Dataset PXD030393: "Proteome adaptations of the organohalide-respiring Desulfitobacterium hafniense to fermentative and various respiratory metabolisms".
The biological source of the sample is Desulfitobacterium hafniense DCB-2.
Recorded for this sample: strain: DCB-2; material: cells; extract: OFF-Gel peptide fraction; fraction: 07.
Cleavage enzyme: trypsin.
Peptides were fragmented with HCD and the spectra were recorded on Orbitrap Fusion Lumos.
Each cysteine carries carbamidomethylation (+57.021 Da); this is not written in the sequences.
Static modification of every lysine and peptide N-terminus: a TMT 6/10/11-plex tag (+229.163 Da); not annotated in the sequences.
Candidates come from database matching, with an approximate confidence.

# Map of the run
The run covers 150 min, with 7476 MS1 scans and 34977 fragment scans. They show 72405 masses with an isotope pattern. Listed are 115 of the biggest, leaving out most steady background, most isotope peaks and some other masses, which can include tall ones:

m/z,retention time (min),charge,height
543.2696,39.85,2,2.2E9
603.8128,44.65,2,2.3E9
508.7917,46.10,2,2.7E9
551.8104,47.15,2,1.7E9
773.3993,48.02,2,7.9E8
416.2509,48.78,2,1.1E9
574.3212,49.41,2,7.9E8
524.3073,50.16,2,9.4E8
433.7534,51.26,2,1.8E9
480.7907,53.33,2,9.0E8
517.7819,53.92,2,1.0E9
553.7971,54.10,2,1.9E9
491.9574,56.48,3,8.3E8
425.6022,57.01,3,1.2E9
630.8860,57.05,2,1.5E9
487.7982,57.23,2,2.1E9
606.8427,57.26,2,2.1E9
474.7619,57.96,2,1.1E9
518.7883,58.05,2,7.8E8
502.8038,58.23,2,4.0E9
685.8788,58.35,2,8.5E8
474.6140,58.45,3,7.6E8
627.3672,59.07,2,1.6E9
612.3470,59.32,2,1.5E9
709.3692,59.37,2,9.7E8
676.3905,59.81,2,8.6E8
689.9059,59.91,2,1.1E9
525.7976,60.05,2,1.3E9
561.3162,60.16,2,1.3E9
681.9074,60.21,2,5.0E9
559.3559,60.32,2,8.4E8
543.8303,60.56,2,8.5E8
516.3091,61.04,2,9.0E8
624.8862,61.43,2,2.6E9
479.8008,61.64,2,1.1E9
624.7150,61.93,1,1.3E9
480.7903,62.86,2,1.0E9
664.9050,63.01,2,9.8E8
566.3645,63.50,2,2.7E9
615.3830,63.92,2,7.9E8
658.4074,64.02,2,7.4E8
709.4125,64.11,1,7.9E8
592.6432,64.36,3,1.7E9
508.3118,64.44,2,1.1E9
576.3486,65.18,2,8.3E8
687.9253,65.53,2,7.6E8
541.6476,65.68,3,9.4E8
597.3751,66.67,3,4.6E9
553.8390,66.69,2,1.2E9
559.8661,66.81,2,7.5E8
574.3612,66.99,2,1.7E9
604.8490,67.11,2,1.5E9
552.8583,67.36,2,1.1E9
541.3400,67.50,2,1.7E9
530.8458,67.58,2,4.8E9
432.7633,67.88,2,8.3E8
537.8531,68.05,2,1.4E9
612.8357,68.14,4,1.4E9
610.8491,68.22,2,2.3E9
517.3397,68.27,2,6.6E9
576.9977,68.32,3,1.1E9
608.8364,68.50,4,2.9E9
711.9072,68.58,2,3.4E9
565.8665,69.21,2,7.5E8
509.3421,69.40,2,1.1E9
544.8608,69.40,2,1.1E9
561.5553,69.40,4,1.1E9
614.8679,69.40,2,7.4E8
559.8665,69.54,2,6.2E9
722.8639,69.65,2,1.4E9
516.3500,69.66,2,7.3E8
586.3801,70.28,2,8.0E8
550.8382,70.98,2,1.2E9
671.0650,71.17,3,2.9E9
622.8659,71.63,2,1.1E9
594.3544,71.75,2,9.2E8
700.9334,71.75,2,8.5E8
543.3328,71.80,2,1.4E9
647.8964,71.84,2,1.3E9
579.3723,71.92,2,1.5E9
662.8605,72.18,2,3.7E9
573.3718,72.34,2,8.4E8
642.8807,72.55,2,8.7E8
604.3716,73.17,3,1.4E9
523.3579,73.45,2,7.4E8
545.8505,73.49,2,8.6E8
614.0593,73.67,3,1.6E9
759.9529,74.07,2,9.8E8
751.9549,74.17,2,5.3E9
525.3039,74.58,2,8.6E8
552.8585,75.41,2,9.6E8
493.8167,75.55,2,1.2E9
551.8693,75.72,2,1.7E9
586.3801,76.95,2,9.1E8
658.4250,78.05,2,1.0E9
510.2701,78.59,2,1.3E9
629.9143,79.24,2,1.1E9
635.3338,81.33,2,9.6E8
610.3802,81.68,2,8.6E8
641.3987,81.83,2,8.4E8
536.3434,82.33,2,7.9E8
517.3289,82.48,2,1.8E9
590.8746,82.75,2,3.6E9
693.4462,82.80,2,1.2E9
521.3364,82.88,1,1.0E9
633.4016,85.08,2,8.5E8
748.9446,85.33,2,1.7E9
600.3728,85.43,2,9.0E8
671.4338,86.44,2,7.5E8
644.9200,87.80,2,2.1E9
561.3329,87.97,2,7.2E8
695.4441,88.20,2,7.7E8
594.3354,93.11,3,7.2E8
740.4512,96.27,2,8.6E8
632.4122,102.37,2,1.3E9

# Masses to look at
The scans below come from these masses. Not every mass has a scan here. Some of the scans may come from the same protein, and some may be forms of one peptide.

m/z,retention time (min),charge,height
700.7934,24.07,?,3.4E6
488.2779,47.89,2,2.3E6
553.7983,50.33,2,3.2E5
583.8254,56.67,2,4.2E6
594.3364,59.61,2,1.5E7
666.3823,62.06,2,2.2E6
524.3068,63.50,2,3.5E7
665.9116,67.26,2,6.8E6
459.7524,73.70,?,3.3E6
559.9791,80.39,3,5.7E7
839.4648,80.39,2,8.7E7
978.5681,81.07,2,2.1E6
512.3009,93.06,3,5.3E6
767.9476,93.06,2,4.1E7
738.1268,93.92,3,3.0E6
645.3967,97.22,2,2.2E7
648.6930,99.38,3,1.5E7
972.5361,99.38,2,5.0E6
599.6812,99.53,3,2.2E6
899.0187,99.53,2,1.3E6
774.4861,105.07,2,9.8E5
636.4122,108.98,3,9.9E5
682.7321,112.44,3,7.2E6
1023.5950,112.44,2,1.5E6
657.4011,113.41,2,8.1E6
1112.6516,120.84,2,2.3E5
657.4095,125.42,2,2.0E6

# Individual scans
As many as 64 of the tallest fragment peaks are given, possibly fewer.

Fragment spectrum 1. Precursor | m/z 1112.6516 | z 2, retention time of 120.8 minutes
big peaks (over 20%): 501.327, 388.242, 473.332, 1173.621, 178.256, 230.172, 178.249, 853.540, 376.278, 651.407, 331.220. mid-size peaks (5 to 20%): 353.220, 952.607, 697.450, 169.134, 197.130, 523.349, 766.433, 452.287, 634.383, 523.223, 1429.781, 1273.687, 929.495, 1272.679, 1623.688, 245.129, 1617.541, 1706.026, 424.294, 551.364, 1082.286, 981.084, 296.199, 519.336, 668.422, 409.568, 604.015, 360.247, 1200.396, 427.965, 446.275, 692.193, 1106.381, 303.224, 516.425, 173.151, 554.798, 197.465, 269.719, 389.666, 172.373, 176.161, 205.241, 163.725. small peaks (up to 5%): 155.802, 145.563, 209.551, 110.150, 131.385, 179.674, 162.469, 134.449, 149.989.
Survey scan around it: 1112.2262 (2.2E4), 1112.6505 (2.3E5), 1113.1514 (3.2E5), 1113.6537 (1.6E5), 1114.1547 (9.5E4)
Candidate: TGIPVVGVVPFYDQFK [99%]
From: Cobyric acid synthase (cobQ, B8G242)
Peak assignments: 169.13 [int PV-28], 197.13 [int PV], 230.17 [tag ion], 245.13 [int PF], 296.20 [int PVV], 303.22 [a1], 331.22 [b1], 353.22 [int PVVG], 360.25 [a2], 376.28 [y1], 388.24 [b2], 452.29 [int PVVGV], 473.33 [a3], 501.33 [b3], 523.22 [int PFYD], 523.35 [y2], 634.38 [y3-17], 651.41 [y3], 697.45 [b5], 766.43 [y4], 853.54 [b7], 929.50 [y5], 952.61 [b8], 1173.62 [y7]

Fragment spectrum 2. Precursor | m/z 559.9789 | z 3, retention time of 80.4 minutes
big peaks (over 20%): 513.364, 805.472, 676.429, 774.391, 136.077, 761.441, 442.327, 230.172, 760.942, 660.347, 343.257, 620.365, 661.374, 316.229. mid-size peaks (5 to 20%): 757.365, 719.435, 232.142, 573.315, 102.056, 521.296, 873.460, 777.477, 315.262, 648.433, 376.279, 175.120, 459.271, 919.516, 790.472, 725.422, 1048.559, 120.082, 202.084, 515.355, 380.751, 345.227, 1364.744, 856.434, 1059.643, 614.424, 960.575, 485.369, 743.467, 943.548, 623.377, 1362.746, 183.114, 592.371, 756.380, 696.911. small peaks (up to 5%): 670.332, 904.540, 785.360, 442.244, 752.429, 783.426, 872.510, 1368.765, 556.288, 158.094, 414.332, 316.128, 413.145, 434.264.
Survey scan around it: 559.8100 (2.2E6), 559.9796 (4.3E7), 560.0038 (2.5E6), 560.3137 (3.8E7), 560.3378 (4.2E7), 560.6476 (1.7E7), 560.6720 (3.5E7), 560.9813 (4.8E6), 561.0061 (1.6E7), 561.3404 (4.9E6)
Candidate: IVAYEVNSNNIGR [99%]
From: Alkyl hydroperoxide reductase C (Dhaf_0476, B8FTZ4)
Peak assignments: 102.06 [immonium E], 136.08 [immonium Y], 158.09 [y1-17], 175.12 [y1], 202.08 [int NS], 230.17 [tag ion], 232.14 [y2], 315.26 [a1], 316.13 [int NSN], 343.26 [b1], 345.23 [y3], 414.33 [a2], 442.24 [y4-17], 442.33 [b2], 459.27 [y4], 485.37 [a3], 513.36 [b3], 556.29 [y5-17], 573.32 [y5], 648.43 [a4], 660.35 [y6], 676.43 [b4], 756.38 [y7-18], 757.37 [y7-17], 774.39 [y7], 777.48 [a5], 805.47 [b5], 856.43 [y8-17], 873.46 [y8], 904.54 [b6]

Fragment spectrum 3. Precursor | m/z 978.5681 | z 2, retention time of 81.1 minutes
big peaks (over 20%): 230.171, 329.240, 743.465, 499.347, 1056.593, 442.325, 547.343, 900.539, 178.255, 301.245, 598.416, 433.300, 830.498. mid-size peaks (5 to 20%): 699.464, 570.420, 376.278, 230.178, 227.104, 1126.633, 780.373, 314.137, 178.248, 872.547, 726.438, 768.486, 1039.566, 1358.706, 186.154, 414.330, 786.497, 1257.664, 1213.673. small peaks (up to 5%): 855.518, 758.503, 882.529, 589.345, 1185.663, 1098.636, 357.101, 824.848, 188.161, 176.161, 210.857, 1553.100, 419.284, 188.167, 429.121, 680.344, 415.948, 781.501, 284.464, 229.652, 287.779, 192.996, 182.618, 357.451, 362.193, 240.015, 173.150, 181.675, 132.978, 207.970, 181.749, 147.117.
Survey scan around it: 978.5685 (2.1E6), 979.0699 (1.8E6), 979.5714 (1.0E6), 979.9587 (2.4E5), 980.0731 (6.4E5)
Candidate: VIGVTSNPESPVNGK [99%]
From: Formate dehydrogenase, alpha subunit (Dhaf_1398, B8FNS9)
Peak assignments: 227.10 [int PE], 230.17 [tag ion], 301.25 [a1], 314.14 [int PES], 329.24 [b1], 376.28 [y1], 414.33 [a2], 433.30 [y2], 442.33 [b2], 499.35 [b3], 547.34 [y3], 570.42 [a4], 598.42 [b4], 699.46 [b5], 726.44 [y5-17], 743.47 [y5], 758.50 [a6], 768.49 [b6-18], 786.50 [b6], 830.50 [y6], 872.55 [a7], 882.53 [b7-18], 900.54 [b7], 1039.57 [y8-17], 1056.59 [y8], 1098.64 [a9], 1126.63 [b9], 1213.67 [b10], 1257.66 [y10], 1358.71 [y11]

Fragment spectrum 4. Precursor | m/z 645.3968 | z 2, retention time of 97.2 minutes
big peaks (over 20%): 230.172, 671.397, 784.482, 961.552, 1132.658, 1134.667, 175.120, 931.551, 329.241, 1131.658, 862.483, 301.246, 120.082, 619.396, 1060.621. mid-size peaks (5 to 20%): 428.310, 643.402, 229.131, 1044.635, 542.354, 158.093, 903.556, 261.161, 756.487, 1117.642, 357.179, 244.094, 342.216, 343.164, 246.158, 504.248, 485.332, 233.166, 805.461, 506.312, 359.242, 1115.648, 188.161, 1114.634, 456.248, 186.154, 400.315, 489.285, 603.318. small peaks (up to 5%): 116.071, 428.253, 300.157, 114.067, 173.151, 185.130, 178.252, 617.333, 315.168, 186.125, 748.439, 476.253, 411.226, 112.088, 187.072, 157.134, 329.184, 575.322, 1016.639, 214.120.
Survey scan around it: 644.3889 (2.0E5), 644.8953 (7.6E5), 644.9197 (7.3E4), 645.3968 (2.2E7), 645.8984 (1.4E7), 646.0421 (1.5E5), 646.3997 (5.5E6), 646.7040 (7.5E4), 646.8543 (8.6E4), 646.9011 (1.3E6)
Candidate: VVGGELFLAR [99%]
From: Cobyric acid synthase (cobQ, B8G242)
Peak assignments: 112.09 [immonium R-17], 120.08 [immonium F], 157.13 [int LA-28], 158.09 [y1-17], 175.12 [y1], 185.13 [int LA], 187.07 [int GE], 214.12 [int VGG], 229.13 [y2-17], 230.17 [tag ion], 233.17 [int LF-28], 244.09 [int GGE], 246.16 [y2], 261.16 [int LF], 300.16 [int GEL], 301.25 [a1], 329.24 [b1], 342.22 [y3-17], 343.16 [int VGGE], 357.18 [int GGEL], 359.24 [y3], 400.32 [a2], 428.31 [b2], 485.33 [b3], 489.29 [y4-17], 506.31 [y4], 542.35 [b4], 619.40 [y5], 643.40 [a5], 671.40 [b5], 748.44 [y6], 756.49 [a6], 784.48 [b6], 805.46 [y7], 862.48 [y8], 903.56 [a7], 931.55 [b7], 961.55 [y9], 1016.64 [a8], 1044.64 [b8]

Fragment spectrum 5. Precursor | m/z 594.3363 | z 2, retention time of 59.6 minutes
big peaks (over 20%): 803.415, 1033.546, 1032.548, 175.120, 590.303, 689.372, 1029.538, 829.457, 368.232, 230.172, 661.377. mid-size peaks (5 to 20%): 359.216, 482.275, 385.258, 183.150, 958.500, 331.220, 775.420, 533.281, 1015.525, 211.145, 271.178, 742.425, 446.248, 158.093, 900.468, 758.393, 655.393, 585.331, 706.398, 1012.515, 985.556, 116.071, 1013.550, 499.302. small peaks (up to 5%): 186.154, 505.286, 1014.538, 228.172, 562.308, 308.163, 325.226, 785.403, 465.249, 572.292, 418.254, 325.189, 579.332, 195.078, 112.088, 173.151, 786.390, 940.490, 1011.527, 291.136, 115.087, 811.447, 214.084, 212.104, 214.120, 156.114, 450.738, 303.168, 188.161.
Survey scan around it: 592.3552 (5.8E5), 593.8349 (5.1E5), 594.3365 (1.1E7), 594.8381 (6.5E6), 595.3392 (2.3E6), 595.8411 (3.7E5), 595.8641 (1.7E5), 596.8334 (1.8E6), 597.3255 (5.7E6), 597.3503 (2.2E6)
Candidate: ESSGVNPLR [99%]
From: Formate dehydrogenase, alpha subunit (Dhaf_1398, B8FNS9)
Peak assignments: 112.09 [immonium R-17], 158.09 [y1-17], 175.12 [y1], 183.15 [int PL-28], 211.15 [int PL], 212.10 [int NP], 214.12 [int VN], 230.17 [tag ion], 271.18 [y2-17], 325.19 [int NPL], 331.22 [a1], 359.22 [b1], 368.23 [y3-17], 385.26 [y3], 418.25 [a2], 446.25 [b2], 482.28 [y4-17], 499.30 [y4], 505.29 [a3], 533.28 [b3], 562.31 [a4], 572.29 [b4-18], 585.33 [precursor-18^2+], 590.30 [b4], 655.39 [y6], 661.38 [a5], 689.37 [b5], 742.43 [y7], 775.42 [a6], 785.40 [b6-18], 786.39 [b6-17], 803.42 [b6], 811.45 [y8-18], 829.46 [y8], 900.47 [b7], 985.56 [a8], 1013.55 [b8]

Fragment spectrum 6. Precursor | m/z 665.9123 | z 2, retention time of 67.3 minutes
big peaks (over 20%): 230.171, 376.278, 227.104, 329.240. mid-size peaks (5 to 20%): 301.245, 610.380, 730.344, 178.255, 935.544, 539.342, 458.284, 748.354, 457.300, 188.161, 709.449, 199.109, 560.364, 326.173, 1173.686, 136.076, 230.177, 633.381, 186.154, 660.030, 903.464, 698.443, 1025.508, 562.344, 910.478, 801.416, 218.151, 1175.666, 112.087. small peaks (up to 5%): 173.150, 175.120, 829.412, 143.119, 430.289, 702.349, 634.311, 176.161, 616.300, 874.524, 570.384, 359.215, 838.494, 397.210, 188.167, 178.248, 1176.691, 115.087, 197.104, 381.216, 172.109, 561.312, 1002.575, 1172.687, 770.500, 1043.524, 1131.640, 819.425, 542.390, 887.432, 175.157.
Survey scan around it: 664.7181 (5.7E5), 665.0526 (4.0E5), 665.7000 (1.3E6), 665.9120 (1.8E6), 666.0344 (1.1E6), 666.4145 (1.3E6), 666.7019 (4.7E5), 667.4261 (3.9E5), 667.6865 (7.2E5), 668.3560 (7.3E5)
Candidate: VQLQAGEK [99%]
From: Transcriptional regulator, CdaR (Dhaf_4574, B8FWS7)
Peak assignments: 230.17 [tag ion], 301.25 [a1], 329.24 [b1], 376.28 [y1], 457.30 [b2], 542.39 [a3], 562.34 [y3], 570.38 [b3], 633.38 [y4], 698.44 [b4], 874.52 [y6], 1002.58 [y7]

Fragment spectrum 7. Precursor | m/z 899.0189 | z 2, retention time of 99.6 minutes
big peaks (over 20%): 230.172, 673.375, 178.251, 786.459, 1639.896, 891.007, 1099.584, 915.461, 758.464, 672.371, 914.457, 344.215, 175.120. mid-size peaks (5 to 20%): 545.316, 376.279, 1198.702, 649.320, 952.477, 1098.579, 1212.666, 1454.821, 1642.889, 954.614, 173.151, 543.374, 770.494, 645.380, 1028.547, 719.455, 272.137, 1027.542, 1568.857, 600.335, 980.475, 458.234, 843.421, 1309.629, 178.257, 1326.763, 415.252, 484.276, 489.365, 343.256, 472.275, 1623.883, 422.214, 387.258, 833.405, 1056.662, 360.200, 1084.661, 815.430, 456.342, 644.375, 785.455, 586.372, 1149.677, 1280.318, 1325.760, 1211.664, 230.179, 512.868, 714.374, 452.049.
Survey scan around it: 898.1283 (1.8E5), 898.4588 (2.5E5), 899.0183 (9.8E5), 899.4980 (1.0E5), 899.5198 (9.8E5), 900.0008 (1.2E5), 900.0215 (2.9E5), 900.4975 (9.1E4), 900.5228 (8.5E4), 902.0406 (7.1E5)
Candidate: NQQNEAIAILLANR [99%]
From: Cytoplasmic chaperone TorD family protein (Dhaf_4691, B8FXT7)
Peak assignments: 175.12 [y1], 230.17 [tag ion], 272.14 [y2-17], 344.22 [b1], 360.20 [y3], 472.28 [b2], 586.37 [y5], 600.34 [b3], 714.37 [b4], 770.49 [y7], 815.43 [a5], 843.42 [b5], 914.46 [b6], 915.46 [b6 isotope], 954.61 [y9], 1027.54 [b7], 1028.55 [b7 isotope], 1098.58 [b8], 1211.66 [b9], 1325.76 [y12], 1326.76 [y12 isotope]

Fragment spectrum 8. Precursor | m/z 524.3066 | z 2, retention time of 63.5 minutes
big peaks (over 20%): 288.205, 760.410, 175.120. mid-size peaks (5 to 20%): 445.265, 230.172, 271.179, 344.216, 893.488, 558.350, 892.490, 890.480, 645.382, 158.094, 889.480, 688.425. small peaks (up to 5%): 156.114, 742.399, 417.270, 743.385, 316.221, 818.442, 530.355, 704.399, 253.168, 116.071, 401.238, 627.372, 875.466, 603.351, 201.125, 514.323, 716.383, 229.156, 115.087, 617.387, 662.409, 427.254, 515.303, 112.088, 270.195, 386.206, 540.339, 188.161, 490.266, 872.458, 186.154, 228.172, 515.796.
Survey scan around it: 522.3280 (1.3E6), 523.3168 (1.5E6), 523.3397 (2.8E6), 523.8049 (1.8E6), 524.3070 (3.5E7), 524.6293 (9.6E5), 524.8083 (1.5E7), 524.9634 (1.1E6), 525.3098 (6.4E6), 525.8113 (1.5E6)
Candidate: NTLSDLR [99%]
From: Cobyric acid synthase (cobQ, B8G242)
Peak assignments: 112.09 [immonium R-17], 158.09 [y1-17], 175.12 [y1], 201.13 [int LS], 230.17 [tag ion], 270.20 [y2-18], 271.18 [y2-17], 288.21 [y2], 316.22 [a1], 344.22 [b1], 386.21 [y3-17], 417.27 [a2], 427.25 [b2-18], 445.27 [b2], 490.27 [y4], 515.30 [precursor-18^2+], 515.80 [precursor-17^2+], 530.36 [a3], 540.34 [b3-18], 558.35 [b3], 603.35 [y5], 617.39 [a4], 627.37 [b4-18], 645.38 [b4], 704.40 [y6], 742.40 [b5-18], 743.39 [b5-17], 760.41 [b5]

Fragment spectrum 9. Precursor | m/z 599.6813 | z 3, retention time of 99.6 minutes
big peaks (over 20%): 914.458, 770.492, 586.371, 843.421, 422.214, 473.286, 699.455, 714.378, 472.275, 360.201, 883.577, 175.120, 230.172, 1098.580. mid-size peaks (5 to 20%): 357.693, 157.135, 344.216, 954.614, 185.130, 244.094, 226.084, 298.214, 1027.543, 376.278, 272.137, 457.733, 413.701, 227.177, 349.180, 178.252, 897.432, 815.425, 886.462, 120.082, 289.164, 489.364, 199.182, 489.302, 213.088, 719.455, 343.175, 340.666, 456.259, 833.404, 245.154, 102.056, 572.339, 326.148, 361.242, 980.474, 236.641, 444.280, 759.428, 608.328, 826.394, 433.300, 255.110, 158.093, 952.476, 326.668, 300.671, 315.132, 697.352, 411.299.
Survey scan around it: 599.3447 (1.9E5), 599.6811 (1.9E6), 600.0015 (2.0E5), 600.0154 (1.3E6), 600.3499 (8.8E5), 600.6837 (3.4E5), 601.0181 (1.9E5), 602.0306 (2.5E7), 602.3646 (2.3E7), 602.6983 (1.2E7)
Same neutral mass as scan 7, at another charge and at about the same time. The peaks in common include scan 7's b6, b7, b8, y1, y3, y5, y7 and y9.
Candidate: NQQNEAIAILLANR [99%]
From: Cytoplasmic chaperone TorD family protein (Dhaf_4691, B8FXT7)
Peak assignments: 102.06 [immonium E], 157.14 [int AI-28], 158.09 [y1-17], 175.12 [y1], 185.13 [int AI], 199.18 [int IL-28], 226.08 [int NE-18], 227.18 [int IL], 230.17 [tag ion], 244.09 [int NE], 272.14 [y2-17], 289.16 [y2], 298.21 [int IAI], 315.13 [int NEA], 343.18 [y3-17], 344.22 [b1], 360.20 [y3], 411.30 [int IAIL], 444.28 [a2], 456.26 [y4-17], 472.28 [b2], 473.29 [y4], 572.34 [a3], 586.37 [y5], 697.35 [b4-17], 699.46 [y6], 714.38 [b4], 770.49 [y7], 815.43 [a5], 826.39 [b5-17], 843.42 [b5], 883.58 [y8], 886.46 [a6], 897.43 [b6-17], 914.46 [b6], 954.61 [y9], 1027.54 [b7], 1098.58 [b8]

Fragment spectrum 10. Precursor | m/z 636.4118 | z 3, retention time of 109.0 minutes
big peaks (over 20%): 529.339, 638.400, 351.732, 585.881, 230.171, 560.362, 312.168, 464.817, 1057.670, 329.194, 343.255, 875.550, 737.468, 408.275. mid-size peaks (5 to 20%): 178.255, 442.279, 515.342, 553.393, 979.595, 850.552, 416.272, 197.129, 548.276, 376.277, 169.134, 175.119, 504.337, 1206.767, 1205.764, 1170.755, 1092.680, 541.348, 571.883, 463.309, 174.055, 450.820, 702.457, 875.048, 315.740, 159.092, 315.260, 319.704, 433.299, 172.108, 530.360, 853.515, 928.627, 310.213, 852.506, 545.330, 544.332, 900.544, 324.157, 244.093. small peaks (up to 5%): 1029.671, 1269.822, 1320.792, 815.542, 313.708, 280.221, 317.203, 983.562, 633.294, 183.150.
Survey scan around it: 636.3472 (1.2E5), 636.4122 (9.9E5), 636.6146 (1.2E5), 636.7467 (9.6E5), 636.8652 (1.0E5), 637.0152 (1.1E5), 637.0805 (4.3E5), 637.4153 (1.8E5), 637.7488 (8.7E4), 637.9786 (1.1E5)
Candidate: KDILEIVPVLPGR [99%]
From: Nuclease SbcCD subunit D (sbcD, B8FW37)
Peak assignments: 169.13 [int VP-28], 175.12 [y1], 197.13 [int VP], 230.17 [tag ion], 310.21 [int IVP], 312.17 [y3-17], 319.70 [y6^2+], 329.19 [y3], 351.73 [b2^2+], 408.28 [b3^2+], 442.28 [y4], 464.82 [b4^2+], 529.34 [b5^2+], 541.35 [y5], 585.88 [b6^2+], 638.40 [y6], 702.46 [b2], 737.47 [y7], 815.54 [b3], 850.55 [y8], 928.63 [b4], 979.60 [y9], 1029.67 [a5], 1057.67 [b5], 1092.68 [y10], 1170.76 [b6], 1205.76 [y11], 1206.77 [y11 isotope], 1269.82 [b7], 1320.79 [y12]

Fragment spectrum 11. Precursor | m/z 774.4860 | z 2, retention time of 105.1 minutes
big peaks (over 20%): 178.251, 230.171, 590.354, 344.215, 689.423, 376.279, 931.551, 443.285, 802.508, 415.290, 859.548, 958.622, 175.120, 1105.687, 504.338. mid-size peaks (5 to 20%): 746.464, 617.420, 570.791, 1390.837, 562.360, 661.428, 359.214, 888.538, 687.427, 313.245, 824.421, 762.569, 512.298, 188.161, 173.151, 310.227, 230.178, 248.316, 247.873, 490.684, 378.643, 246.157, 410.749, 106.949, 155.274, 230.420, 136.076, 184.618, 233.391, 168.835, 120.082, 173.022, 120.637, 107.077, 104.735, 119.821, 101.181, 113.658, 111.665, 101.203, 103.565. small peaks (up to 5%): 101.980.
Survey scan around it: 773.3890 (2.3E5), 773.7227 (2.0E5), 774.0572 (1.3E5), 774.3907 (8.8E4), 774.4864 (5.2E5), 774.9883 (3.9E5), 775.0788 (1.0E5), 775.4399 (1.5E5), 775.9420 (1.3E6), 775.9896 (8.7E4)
Candidate: NVFVLELQK [99%]
From: Transcriptional regulator, CdaR (Dhaf_4574, B8FWS7)
Peak assignments: 120.08 [immonium F], 230.17 [tag ion], 344.22 [b1], 376.28 [y1], 415.29 [a2], 443.29 [b2], 504.34 [y2], 562.36 [a3], 590.35 [b3], 617.42 [y3], 661.43 [a4], 689.42 [b4], 746.46 [y4], 802.51 [b5], 859.55 [y5], 931.55 [b6], 958.62 [y6], 1105.69 [y7]

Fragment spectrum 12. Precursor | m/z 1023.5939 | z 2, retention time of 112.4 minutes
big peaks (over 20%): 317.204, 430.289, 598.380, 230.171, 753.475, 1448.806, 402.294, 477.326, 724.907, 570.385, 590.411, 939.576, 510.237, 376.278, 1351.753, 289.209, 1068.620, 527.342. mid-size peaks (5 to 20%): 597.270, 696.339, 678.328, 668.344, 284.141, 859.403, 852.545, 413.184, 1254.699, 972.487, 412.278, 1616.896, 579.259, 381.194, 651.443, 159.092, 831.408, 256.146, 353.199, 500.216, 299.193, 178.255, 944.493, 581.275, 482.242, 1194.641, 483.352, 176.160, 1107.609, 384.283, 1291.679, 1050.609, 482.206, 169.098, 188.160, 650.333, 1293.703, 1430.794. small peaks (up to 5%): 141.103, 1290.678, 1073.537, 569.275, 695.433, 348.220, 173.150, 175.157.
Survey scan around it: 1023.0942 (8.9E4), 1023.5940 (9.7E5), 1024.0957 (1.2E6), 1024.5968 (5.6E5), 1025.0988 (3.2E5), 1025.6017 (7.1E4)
Candidate: SLPAPPWESVYLTK [99%]
From: Cytoplasmic chaperone TorD family protein (Dhaf_4691, B8FXT7)
Peak assignments: 141.10 [int PA-28], 159.09 [immonium W], 169.10 [int PA], 230.17 [tag ion], 256.15 [int PW-28], 284.14 [int PW], 289.21 [a1], 317.20 [b1], 376.28 [y1], 381.19 [int PPW], 402.29 [a2], 412.28 [b2-18], 413.18 [int PWE], 430.29 [b2], 477.33 [y2], 500.22 [int PWES], 510.24 [int PPWE], 527.34 [b3], 570.39 [a4], 590.41 [y3], 597.27 [int PPWES], 598.38 [b4], 678.33 [int PAPPWE], 695.43 [b5], 696.34 [int PPWESV], 724.91 [y10^2+], 753.48 [y4], 852.55 [y5], 939.58 [y6], 1050.61 [y7-18], 1068.62 [y7], 1107.61 [b8], 1194.64 [b9], 1254.70 [y8], 1293.70 [b10], 1351.75 [y9], 1430.79 [y10-18], 1448.81 [y10], 1616.90 [y12]

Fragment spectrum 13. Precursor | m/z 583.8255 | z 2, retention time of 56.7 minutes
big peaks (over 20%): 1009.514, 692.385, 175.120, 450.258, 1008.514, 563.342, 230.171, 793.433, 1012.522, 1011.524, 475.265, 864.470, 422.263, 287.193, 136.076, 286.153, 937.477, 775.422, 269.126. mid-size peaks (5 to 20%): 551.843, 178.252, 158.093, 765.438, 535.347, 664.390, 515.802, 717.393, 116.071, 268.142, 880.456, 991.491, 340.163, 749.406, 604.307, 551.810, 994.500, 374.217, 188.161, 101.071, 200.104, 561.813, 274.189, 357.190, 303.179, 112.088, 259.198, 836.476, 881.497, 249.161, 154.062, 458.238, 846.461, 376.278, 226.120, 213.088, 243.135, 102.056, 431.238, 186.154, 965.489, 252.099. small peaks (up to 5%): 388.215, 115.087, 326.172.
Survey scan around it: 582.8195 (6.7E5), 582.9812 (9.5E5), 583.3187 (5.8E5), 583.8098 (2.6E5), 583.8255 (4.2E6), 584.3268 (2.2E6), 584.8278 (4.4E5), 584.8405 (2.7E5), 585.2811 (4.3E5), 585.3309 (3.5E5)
Candidate: GYIETAQR [99%]
From: Helix-turn-helix domain-containing protein (Dhaf_0353, B8G1P7)
Peak assignments: 101.07 [immonium Q], 102.06 [immonium E], 112.09 [immonium R-17], 136.08 [immonium Y], 158.09 [y1-17], 175.12 [y1], 200.10 [int AQ], 230.17 [tag ion], 243.14 [int IE], 259.20 [a1], 286.15 [y2-17], 287.19 [b1], 303.18 [y2], 357.19 [y3-17], 374.22 [y3], 422.26 [a2], 450.26 [b2], 458.24 [y4-17], 475.27 [y4], 535.35 [a3], 563.34 [b3], 604.31 [y5], 664.39 [a4], 692.39 [b4], 717.39 [y6], 765.44 [a5], 775.42 [b5-18], 793.43 [b5], 836.48 [a6], 846.46 [b6-18], 864.47 [b6], 880.46 [y7]

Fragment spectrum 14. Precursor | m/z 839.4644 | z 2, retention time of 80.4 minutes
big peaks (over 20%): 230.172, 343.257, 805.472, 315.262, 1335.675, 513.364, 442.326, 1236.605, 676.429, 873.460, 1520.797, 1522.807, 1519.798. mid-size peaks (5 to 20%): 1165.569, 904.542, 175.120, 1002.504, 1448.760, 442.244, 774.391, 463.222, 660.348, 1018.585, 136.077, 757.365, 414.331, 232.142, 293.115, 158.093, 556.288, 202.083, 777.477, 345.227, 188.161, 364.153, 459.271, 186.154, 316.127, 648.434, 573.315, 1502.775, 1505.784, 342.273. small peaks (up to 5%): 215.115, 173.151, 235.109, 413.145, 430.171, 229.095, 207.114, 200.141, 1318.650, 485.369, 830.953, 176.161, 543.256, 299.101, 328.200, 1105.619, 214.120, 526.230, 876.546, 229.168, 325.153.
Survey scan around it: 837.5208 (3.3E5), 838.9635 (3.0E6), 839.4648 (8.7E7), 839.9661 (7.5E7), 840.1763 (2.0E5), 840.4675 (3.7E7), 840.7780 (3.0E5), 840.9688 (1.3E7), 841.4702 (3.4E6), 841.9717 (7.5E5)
Same neutral mass as scan 2, at another charge and at about the same time. Shared peaks include scan 2's y1, y2, y3, y4, y5, y6, y7 and y8.
Candidate: IVAYEVNSNNIGR [99%]
From: Alkyl hydroperoxide reductase C (Dhaf_0476, B8FTZ4)
Peak assignments: 136.08 [immonium Y], 158.09 [y1-17], 175.12 [y1], 202.08 [int NS], 207.11 [int AY-28], 214.12 [int VN], 215.12 [y2-17], 229.10 [int NN], 230.17 [tag ion], 232.14 [y2], 235.11 [int AY], 293.12 [int YE], 315.26 [a1], 316.13 [int NSN], 328.20 [y3-17], 343.26 [b1], 345.23 [y3], 364.15 [int AYE], 414.33 [a2], 430.17 [int NSNN], 442.24 [y4-17], 442.33 [b2], 459.27 [y4], 463.22 [int VAYE], 485.37 [a3], 513.36 [b3], 556.29 [y5-17], 573.32 [y5], 648.43 [a4], 660.35 [y6], 676.43 [b4], 757.37 [y7-17], 774.39 [y7], 777.48 [a5], 805.47 [b5], 830.95 [precursor-17^2+], 873.46 [y8], 876.55 [a6], 904.54 [b6], 1002.50 [y9], 1018.59 [b7], 1105.62 [b8], 1165.57 [y10], 1236.61 [y11], 1318.65 [y12-17], 1335.68 [y12]

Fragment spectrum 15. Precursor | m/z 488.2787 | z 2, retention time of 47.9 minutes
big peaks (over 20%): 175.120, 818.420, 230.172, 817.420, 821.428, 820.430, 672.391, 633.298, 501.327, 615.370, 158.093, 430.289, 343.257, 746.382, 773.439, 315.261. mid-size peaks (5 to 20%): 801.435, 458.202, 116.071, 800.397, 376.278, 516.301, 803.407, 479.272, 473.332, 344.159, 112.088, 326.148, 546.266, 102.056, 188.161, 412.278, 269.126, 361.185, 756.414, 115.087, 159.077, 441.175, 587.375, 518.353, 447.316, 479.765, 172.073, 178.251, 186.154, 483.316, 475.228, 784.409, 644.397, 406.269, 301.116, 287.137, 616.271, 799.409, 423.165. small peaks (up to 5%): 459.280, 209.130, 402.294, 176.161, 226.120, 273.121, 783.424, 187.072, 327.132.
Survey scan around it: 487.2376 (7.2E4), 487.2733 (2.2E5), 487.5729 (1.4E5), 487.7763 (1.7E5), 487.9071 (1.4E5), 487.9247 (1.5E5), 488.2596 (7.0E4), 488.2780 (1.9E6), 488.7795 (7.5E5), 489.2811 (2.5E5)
Candidate: LSANGER [99%]
From: Nuclease SbcCD subunit D (sbcD, B8FW37)
Peak assignments: 102.06 [immonium E], 112.09 [immonium R-17], 158.09 [y1-17], 159.08 [int SA], 172.07 [int NG], 175.12 [y1], 187.07 [int GE], 230.17 [tag ion], 273.12 [int SAN], 287.14 [y2-17], 301.12 [int NGE], 315.26 [a1], 343.26 [b1], 344.16 [y3-17], 361.19 [y3], 402.29 [a2], 412.28 [b2-18], 430.29 [b2], 458.20 [y4-17], 473.33 [a3], 475.23 [y4], 479.27 [precursor-18^2+], 479.77 [precursor-17^2+], 483.32 [b3-18], 501.33 [b3], 546.27 [y5], 587.38 [a4], 615.37 [b4], 616.27 [y6-17], 633.30 [y6], 644.40 [a5], 672.39 [b5], 773.44 [a6], 783.42 [b6-18], 784.41 [b6-17], 801.44 [b6]

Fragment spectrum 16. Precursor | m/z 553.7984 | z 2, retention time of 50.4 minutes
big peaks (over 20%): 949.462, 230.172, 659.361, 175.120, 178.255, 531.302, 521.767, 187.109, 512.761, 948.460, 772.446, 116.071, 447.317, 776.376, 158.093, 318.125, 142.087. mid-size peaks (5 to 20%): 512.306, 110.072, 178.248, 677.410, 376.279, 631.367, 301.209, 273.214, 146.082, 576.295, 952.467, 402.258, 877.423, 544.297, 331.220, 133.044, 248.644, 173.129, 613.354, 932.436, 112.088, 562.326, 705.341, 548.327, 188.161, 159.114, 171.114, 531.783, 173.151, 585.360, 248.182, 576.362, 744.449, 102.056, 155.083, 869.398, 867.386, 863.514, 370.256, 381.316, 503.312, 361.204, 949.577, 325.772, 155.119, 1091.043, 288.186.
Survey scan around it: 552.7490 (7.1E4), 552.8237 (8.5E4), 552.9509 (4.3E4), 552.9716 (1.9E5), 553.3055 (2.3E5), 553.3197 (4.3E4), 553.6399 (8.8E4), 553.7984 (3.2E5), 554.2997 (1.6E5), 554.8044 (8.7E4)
Candidate: TAEQLCR [99%]
From: Hemerythrin HHE cation binding domain protein (Dhaf_1009, B8FYI2)
Peak assignments: 102.06 [immonium E], 112.09 [immonium R-17], 133.04 [immonium C(cam)], 158.09 [y1-17], 175.12 [y1], 230.17 [tag ion], 318.13 [y2-17], 331.22 [b1], 402.26 [b2], 531.30 [b3], 576.30 [y4], 631.37 [a4], 659.36 [b4], 705.34 [y5], 744.45 [a5], 772.45 [b5], 776.38 [y6]

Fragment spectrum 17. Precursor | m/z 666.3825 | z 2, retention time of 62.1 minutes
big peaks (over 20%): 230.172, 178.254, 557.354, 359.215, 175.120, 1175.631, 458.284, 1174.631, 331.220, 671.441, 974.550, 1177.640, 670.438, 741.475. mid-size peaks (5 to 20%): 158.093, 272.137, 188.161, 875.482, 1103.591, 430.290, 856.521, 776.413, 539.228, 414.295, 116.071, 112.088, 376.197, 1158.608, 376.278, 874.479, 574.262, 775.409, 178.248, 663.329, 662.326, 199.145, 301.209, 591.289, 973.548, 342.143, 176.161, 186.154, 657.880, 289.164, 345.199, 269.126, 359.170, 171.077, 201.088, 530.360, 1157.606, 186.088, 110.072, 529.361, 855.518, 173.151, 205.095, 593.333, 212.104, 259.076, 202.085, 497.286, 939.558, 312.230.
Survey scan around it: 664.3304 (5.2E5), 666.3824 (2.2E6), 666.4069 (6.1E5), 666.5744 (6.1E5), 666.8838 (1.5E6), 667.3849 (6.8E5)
Candidate: EVVIANTSNR [99%]
From: Transcriptional regulator, CdaR (Dhaf_4574, B8FWS7)
Peak assignments: 112.09 [immonium R-17], 158.09 [y1-17], 175.12 [y1], 186.09 [int AN], 199.15 [int VV], 202.09 [int SN], 230.17 [tag ion], 272.14 [y2-17], 289.16 [y2], 312.23 [int VVI], 331.22 [a1], 359.17 [y3-17], 359.22 [b1], 376.20 [y3], 430.29 [a2], 458.28 [b2], 529.36 [a3], 557.35 [b3], 574.26 [y5-17], 591.29 [y5], 662.33 [y6], 670.44 [b4], 741.48 [b5], 775.41 [y7], 855.52 [b6], 874.48 [y8], 973.55 [y9]

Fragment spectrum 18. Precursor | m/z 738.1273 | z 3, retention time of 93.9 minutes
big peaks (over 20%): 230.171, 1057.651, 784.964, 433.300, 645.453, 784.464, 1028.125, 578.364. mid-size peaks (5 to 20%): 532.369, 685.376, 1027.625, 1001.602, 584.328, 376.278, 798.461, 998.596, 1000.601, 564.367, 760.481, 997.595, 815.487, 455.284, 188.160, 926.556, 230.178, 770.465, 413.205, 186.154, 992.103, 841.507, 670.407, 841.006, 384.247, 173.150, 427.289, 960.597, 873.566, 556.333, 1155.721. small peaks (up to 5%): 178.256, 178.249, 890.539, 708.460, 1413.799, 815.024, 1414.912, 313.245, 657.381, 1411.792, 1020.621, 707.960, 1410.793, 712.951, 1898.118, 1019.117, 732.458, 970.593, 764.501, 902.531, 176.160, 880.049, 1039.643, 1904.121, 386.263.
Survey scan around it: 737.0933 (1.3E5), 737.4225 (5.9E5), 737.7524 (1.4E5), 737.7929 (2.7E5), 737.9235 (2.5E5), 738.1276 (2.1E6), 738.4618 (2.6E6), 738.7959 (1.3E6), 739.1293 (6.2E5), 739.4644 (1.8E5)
Candidate: PGAETLKPSLDLVGK [99%]
From: Alkyl hydroperoxide reductase C (Dhaf_0476, B8FTZ4)
Peak assignments: 230.17 [tag ion], 376.28 [y1], 384.25 [b2], 413.21 [int PSLD], 427.29 [a3], 433.30 [y2], 455.28 [b3], 532.37 [y3], 556.33 [a4], 578.36 [b7^2+], 584.33 [b4], 645.45 [y4], 657.38 [a5], 670.41 [b9^2+], 685.38 [b5], 707.96 [y9^2+], 708.46 [y9^2+ isotope], 732.46 [precursor-17^3+], 760.48 [y5], 764.50 [y10^2+], 770.47 [a6], 784.46 [b11^2+], 784.96 [b11^2+ isotope], 798.46 [b6], 815.02 [y11^2+], 841.01 [b12^2+], 841.51 [b12^2+ isotope], 873.57 [y6], 890.54 [b13^2+], 960.60 [y7], 1039.64 [y8-18], 1057.65 [y8], 1155.72 [b7], 1414.91 [y9]

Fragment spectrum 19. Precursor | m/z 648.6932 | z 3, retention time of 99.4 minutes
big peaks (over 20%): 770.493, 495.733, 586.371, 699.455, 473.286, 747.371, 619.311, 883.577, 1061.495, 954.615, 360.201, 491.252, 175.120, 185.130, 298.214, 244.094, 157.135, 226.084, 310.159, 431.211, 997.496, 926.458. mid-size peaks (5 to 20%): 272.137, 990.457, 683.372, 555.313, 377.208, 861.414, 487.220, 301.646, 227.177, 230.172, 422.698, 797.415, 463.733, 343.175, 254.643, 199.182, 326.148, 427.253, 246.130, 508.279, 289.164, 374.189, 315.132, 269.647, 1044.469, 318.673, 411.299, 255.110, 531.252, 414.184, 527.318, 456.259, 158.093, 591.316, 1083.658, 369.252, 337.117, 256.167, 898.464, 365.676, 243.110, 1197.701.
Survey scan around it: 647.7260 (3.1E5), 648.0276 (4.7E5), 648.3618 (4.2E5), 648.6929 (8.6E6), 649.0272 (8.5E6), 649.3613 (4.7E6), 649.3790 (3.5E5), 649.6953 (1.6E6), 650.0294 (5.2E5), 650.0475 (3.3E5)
Compared with scan 7, this peptide measures about 147.03 Da heavier. Shared peaks include scan 7's y1, y3, y5, y7 and y9. Shifted by that mass: scan 7's b1 to 491.25 (b2 here), b2 to 619.31 (b3 here), b3 to 747.37 (b4 here), b4 to 861.41 (b5 here), b5 to 990.46 (b6 here).
Candidate: M[+15.9949]NQQNEAIAILLANR [99%]
From: Cytoplasmic chaperone TorD family protein (Dhaf_4691, B8FXT7)
Peak assignments: 157.14 [int AI-28], 158.09 [y1-17], 175.12 [y1], 185.13 [int AI], 199.18 [int IL-28], 226.08 [int NE-18], 227.18 [int IL], 230.17 [tag ion], 243.11 [int NQ], 244.09 [int NE], 256.17 [int AIA], 272.14 [y2-17], 289.16 [y2], 298.21 [int IAI], 315.13 [int NEA], 343.18 [y3-17], 360.20 [y3], 369.25 [int AIAI], 377.21 [b1], 411.30 [int IAIL], 427.25 [b2-64], 456.26 [y4-17], 473.29 [y4], 491.25 [b2], 555.31 [b3-64], 586.37 [y5], 591.32 [a3], 619.31 [b3], 683.37 [b4-64], 699.46 [y6], 747.37 [b4], 770.49 [y7], 797.42 [b5-64], 861.41 [b5], 883.58 [y8], 926.46 [b6-64], 954.62 [y9], 990.46 [b6], 997.50 [b7-64], 1044.47 [b7-17], 1061.50 [b7], 1083.66 [y10], 1197.70 [y11]

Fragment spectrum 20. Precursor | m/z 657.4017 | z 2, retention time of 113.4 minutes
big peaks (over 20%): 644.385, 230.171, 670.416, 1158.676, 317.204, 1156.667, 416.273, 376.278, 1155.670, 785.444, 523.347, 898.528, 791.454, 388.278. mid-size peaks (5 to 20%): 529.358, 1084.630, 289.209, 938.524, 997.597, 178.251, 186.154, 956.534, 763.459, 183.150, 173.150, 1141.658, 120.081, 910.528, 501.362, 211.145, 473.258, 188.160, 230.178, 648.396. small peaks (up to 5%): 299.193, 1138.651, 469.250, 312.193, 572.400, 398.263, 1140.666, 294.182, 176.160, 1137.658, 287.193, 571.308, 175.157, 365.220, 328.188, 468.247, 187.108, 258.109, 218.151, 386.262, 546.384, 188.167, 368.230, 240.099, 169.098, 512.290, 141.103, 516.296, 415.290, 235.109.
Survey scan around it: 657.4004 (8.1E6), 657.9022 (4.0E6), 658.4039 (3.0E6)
Candidate: SVLDFFK [99%]
From: Formate dehydrogenase, alpha subunit (Dhaf_1398, B8FNS9)
Peak assignments: 120.08 [immonium F], 230.17 [tag ion], 289.21 [a1], 317.20 [b1], 328.19 [int VLD], 376.28 [y1], 388.28 [a2], 398.26 [b2-18], 416.27 [b2], 501.36 [a3], 523.35 [y2], 529.36 [b3], 644.39 [b4], 648.40 [precursor-18^2+], 670.42 [y3], 763.46 [a5], 785.44 [y4], 791.45 [b5], 898.53 [y5], 910.53 [a6], 938.52 [b6], 997.60 [y6]

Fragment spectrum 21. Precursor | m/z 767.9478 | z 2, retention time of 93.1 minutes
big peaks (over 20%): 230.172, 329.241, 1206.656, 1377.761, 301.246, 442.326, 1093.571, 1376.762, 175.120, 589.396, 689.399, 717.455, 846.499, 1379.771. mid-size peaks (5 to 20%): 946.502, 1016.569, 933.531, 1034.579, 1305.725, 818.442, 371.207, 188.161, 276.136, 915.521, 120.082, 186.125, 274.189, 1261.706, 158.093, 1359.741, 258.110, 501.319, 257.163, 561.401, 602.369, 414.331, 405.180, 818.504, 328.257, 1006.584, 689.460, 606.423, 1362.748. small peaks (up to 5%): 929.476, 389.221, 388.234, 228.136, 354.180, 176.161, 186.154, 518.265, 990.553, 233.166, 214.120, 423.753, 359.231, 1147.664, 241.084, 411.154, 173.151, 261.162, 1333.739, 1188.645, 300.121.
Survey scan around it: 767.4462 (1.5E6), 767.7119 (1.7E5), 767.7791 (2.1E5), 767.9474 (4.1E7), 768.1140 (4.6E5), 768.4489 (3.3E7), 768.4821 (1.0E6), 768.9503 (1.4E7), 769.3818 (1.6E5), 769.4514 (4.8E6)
Candidate: VLFQESTLNVR [99%]
From: Cytoplasmic chaperone TorD family protein (Dhaf_4691, B8FXT7)
Peak assignments: 120.08 [immonium F], 158.09 [y1-17], 175.12 [y1], 186.13 [int NV-28], 214.12 [int NV], 228.14 [int LN], 230.17 [tag ion], 233.17 [int LF-28], 257.16 [y2-17], 258.11 [int QE], 261.16 [int LF], 274.19 [y2], 276.14 [int FQ], 301.25 [a1], 329.24 [b1], 371.21 [y3-17], 388.23 [y3], 389.22 [int LFQ], 405.18 [int FQE], 414.33 [a2], 442.33 [b2], 501.32 [y4], 518.27 [int LFQE], 561.40 [a3], 589.40 [b3], 602.37 [y5], 689.40 [y6], 689.46 [a4], 717.46 [b4], 818.44 [y7], 818.50 [a5], 846.50 [b5], 915.52 [b6-18], 929.48 [y8-17], 933.53 [b6], 946.50 [y8], 1006.58 [a7], 1016.57 [b7-18], 1034.58 [b7], 1093.57 [y9], 1147.66 [b8], 1188.65 [y10-18], 1206.66 [y10], 1261.71 [b9]

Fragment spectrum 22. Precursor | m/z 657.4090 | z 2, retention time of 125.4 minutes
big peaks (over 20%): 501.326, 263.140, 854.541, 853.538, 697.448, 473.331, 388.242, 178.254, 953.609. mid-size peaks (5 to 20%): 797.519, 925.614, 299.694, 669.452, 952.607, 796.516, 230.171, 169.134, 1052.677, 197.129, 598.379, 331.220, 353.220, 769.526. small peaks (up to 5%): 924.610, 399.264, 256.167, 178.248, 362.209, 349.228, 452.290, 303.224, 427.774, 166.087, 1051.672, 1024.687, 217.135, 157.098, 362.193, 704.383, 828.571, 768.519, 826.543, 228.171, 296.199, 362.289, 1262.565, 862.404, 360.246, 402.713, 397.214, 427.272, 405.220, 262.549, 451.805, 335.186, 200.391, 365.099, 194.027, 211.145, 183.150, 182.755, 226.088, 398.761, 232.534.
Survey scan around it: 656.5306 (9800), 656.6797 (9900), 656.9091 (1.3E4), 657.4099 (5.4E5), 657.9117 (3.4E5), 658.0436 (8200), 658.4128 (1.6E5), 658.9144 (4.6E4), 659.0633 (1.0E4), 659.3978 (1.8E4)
Relative to scan 1, the neutral mass is about 910.49 Da lighter. Shared peaks include that scan's b1, b2, b3, b5, b7 and b8. Moved by the same mass: scan 1's y7 to 263.14 (y2 here).
Candidate: TGIPVVGVVPF [99%]
From: Cobyric acid synthase (cobQ, B8G242)
Peak assignments: 157.10 [int VG], 166.09 [y1], 169.13 [int PV-28], 183.15 [int IP-28], 197.13 [int PV], 211.15 [int IP], 230.17 [tag ion], 256.17 [int VVG], 263.14 [y2], 296.20 [int PVV], 303.22 [a1], 331.22 [b1], 353.22 [int PVVG], 360.25 [a2], 362.21 [y3], 388.24 [b2], 452.29 [int PVVGV], 473.33 [a3], 501.33 [b3], 598.38 [b4], 669.45 [a5], 697.45 [b5], 768.52 [a6], 796.52 [b6], 853.54 [b7], 924.61 [a8], 952.61 [b8], 1051.67 [b9]

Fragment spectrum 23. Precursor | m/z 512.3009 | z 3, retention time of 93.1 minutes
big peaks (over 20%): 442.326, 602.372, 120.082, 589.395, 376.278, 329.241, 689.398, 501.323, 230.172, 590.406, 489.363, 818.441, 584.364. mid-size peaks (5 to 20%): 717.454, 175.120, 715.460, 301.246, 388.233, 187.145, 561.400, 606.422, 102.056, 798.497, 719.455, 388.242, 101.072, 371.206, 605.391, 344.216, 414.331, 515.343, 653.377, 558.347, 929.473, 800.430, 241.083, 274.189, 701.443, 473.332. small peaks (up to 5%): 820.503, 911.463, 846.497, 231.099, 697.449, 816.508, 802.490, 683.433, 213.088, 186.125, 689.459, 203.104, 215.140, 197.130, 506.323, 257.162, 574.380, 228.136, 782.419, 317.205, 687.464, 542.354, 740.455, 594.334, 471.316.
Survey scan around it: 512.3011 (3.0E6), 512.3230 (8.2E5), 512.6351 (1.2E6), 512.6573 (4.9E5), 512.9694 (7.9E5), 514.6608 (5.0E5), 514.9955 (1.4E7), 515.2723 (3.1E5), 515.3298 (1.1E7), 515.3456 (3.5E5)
The same neutral mass as scan 21, at another charge and at about the same time. Recurring here: scan 21's b3, b4, b5, y1, y2, y3, y6 and y7.
Candidate: VLFQESTLNVR [99%]
From: Cytoplasmic chaperone TorD family protein (Dhaf_4691, B8FXT7)
Peak assignments: 101.07 [immonium Q], 102.06 [immonium E], 120.08 [immonium F], 175.12 [y1], 187.15 [int TL-28], 197.13 [int TL-18], 215.14 [int TL], 228.14 [int LN], 230.17 [tag ion], 257.16 [y2-17], 274.19 [y2], 301.25 [a1], 329.24 [b1], 371.21 [y3-17], 388.23 [y3], 414.33 [a2], 442.33 [b2], 561.40 [a3], 589.40 [b3], 689.40 [y6], 689.46 [a4], 717.45 [b4], 800.43 [y7-18], 818.44 [y7], 846.50 [b5], 929.47 [y8-17]

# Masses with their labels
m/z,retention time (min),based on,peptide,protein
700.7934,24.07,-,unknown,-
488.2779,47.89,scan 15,LSANGER,sbcD
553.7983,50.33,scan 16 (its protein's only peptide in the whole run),TAEQLCR,Hemerythrin HHE cation binding domain protein (B8FYI2) (rests on one peptide)
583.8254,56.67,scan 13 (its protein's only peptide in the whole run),GYIETAQR,Helix-turn-helix domain-containing protein (B8G1P7) (rests on one peptide)
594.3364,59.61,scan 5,ESSGVNPLR,"Formate dehydrogenase, alpha subunit (B8FNS9)"
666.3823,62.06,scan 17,EVVIANTSNR,"Transcriptional regulator, CdaR (B8FWS7)"
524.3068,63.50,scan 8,NTLSDLR,cobQ
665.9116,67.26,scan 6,VQLQAGEK,"Transcriptional regulator, CdaR (B8FWS7)"
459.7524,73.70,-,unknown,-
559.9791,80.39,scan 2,IVAYEVNSNNIGR,Alkyl hydroperoxide reductase C (B8FTZ4)
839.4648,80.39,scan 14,IVAYEVNSNNIGR,Alkyl hydroperoxide reductase C (B8FTZ4)
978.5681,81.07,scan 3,VIGVTSNPESPVNGK,"Formate dehydrogenase, alpha subunit (B8FNS9)"
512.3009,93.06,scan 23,VLFQESTLNVR,Cytoplasmic chaperone TorD family protein (B8FXT7)
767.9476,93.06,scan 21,VLFQESTLNVR,Cytoplasmic chaperone TorD family protein (B8FXT7)
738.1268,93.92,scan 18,PGAETLKPSLDLVGK,Alkyl hydroperoxide reductase C (B8FTZ4)
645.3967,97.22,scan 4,VVGGELFLAR,cobQ
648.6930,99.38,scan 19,M[+15.9949]NQQNEAIAILLANR,Cytoplasmic chaperone TorD family protein (B8FXT7)
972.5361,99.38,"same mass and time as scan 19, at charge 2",M[+15.9949]NQQNEAIAILLANR,Cytoplasmic chaperone TorD family protein (B8FXT7)
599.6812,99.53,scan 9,NQQNEAIAILLANR,Cytoplasmic chaperone TorD family protein (B8FXT7)
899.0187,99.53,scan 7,NQQNEAIAILLANR,Cytoplasmic chaperone TorD family protein (B8FXT7)
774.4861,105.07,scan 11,NVFVLELQK,"Transcriptional regulator, CdaR (B8FWS7)"
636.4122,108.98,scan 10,KDILEIVPVLPGR,sbcD
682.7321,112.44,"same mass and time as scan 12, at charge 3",SLPAPPWESVYLTK,Cytoplasmic chaperone TorD family protein (B8FXT7)
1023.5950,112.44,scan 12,SLPAPPWESVYLTK,Cytoplasmic chaperone TorD family protein (B8FXT7)
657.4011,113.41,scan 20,SVLDFFK,"Formate dehydrogenase, alpha subunit (B8FNS9)"
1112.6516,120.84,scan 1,TGIPVVGVVPFYDQFK,cobQ
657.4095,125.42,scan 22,TGIPVVGVVPF,cobQ

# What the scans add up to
- Scans 1, 4, 8 and 22: 4 peptides of Cobyric acid synthase (cobQ, B8G242). These scans cover residues 222-237, 313-319 and 392-401 of its 514 residues.
- Scans 2, 14 and 18: 2 peptides of Alkyl hydroperoxide reductase C (Dhaf_0476, B8FTZ4). These scans cover residues 131-143 and 172-186 of its 187 residues.
- Scans 3, 5 and 20: 3 peptides of Formate dehydrogenase, alpha subunit (Dhaf_1398, B8FNS9). These scans cover residues 165-171, 245-259 and 538-546 of its 893 residues.
- Scans 6, 11 and 17: 3 peptides of Transcriptional regulator, CdaR (Dhaf_4574, B8FWS7). These scans cover residues 37-46, 75-82 and 123-131 of its 407 residues.
- Scans 7, 9, 12, 19, 21 and 23: 4 peptides of Cytoplasmic chaperone TorD family protein (Dhaf_4691, B8FXT7). These scans cover residues 1-15, 96-109 and 112-122 of its 228 residues.
- Scans 10 and 15: 2 peptides of Nuclease SbcCD subunit D (sbcD, B8FW37). These scans cover residues 70-76 and 342-354 of its 409 residues.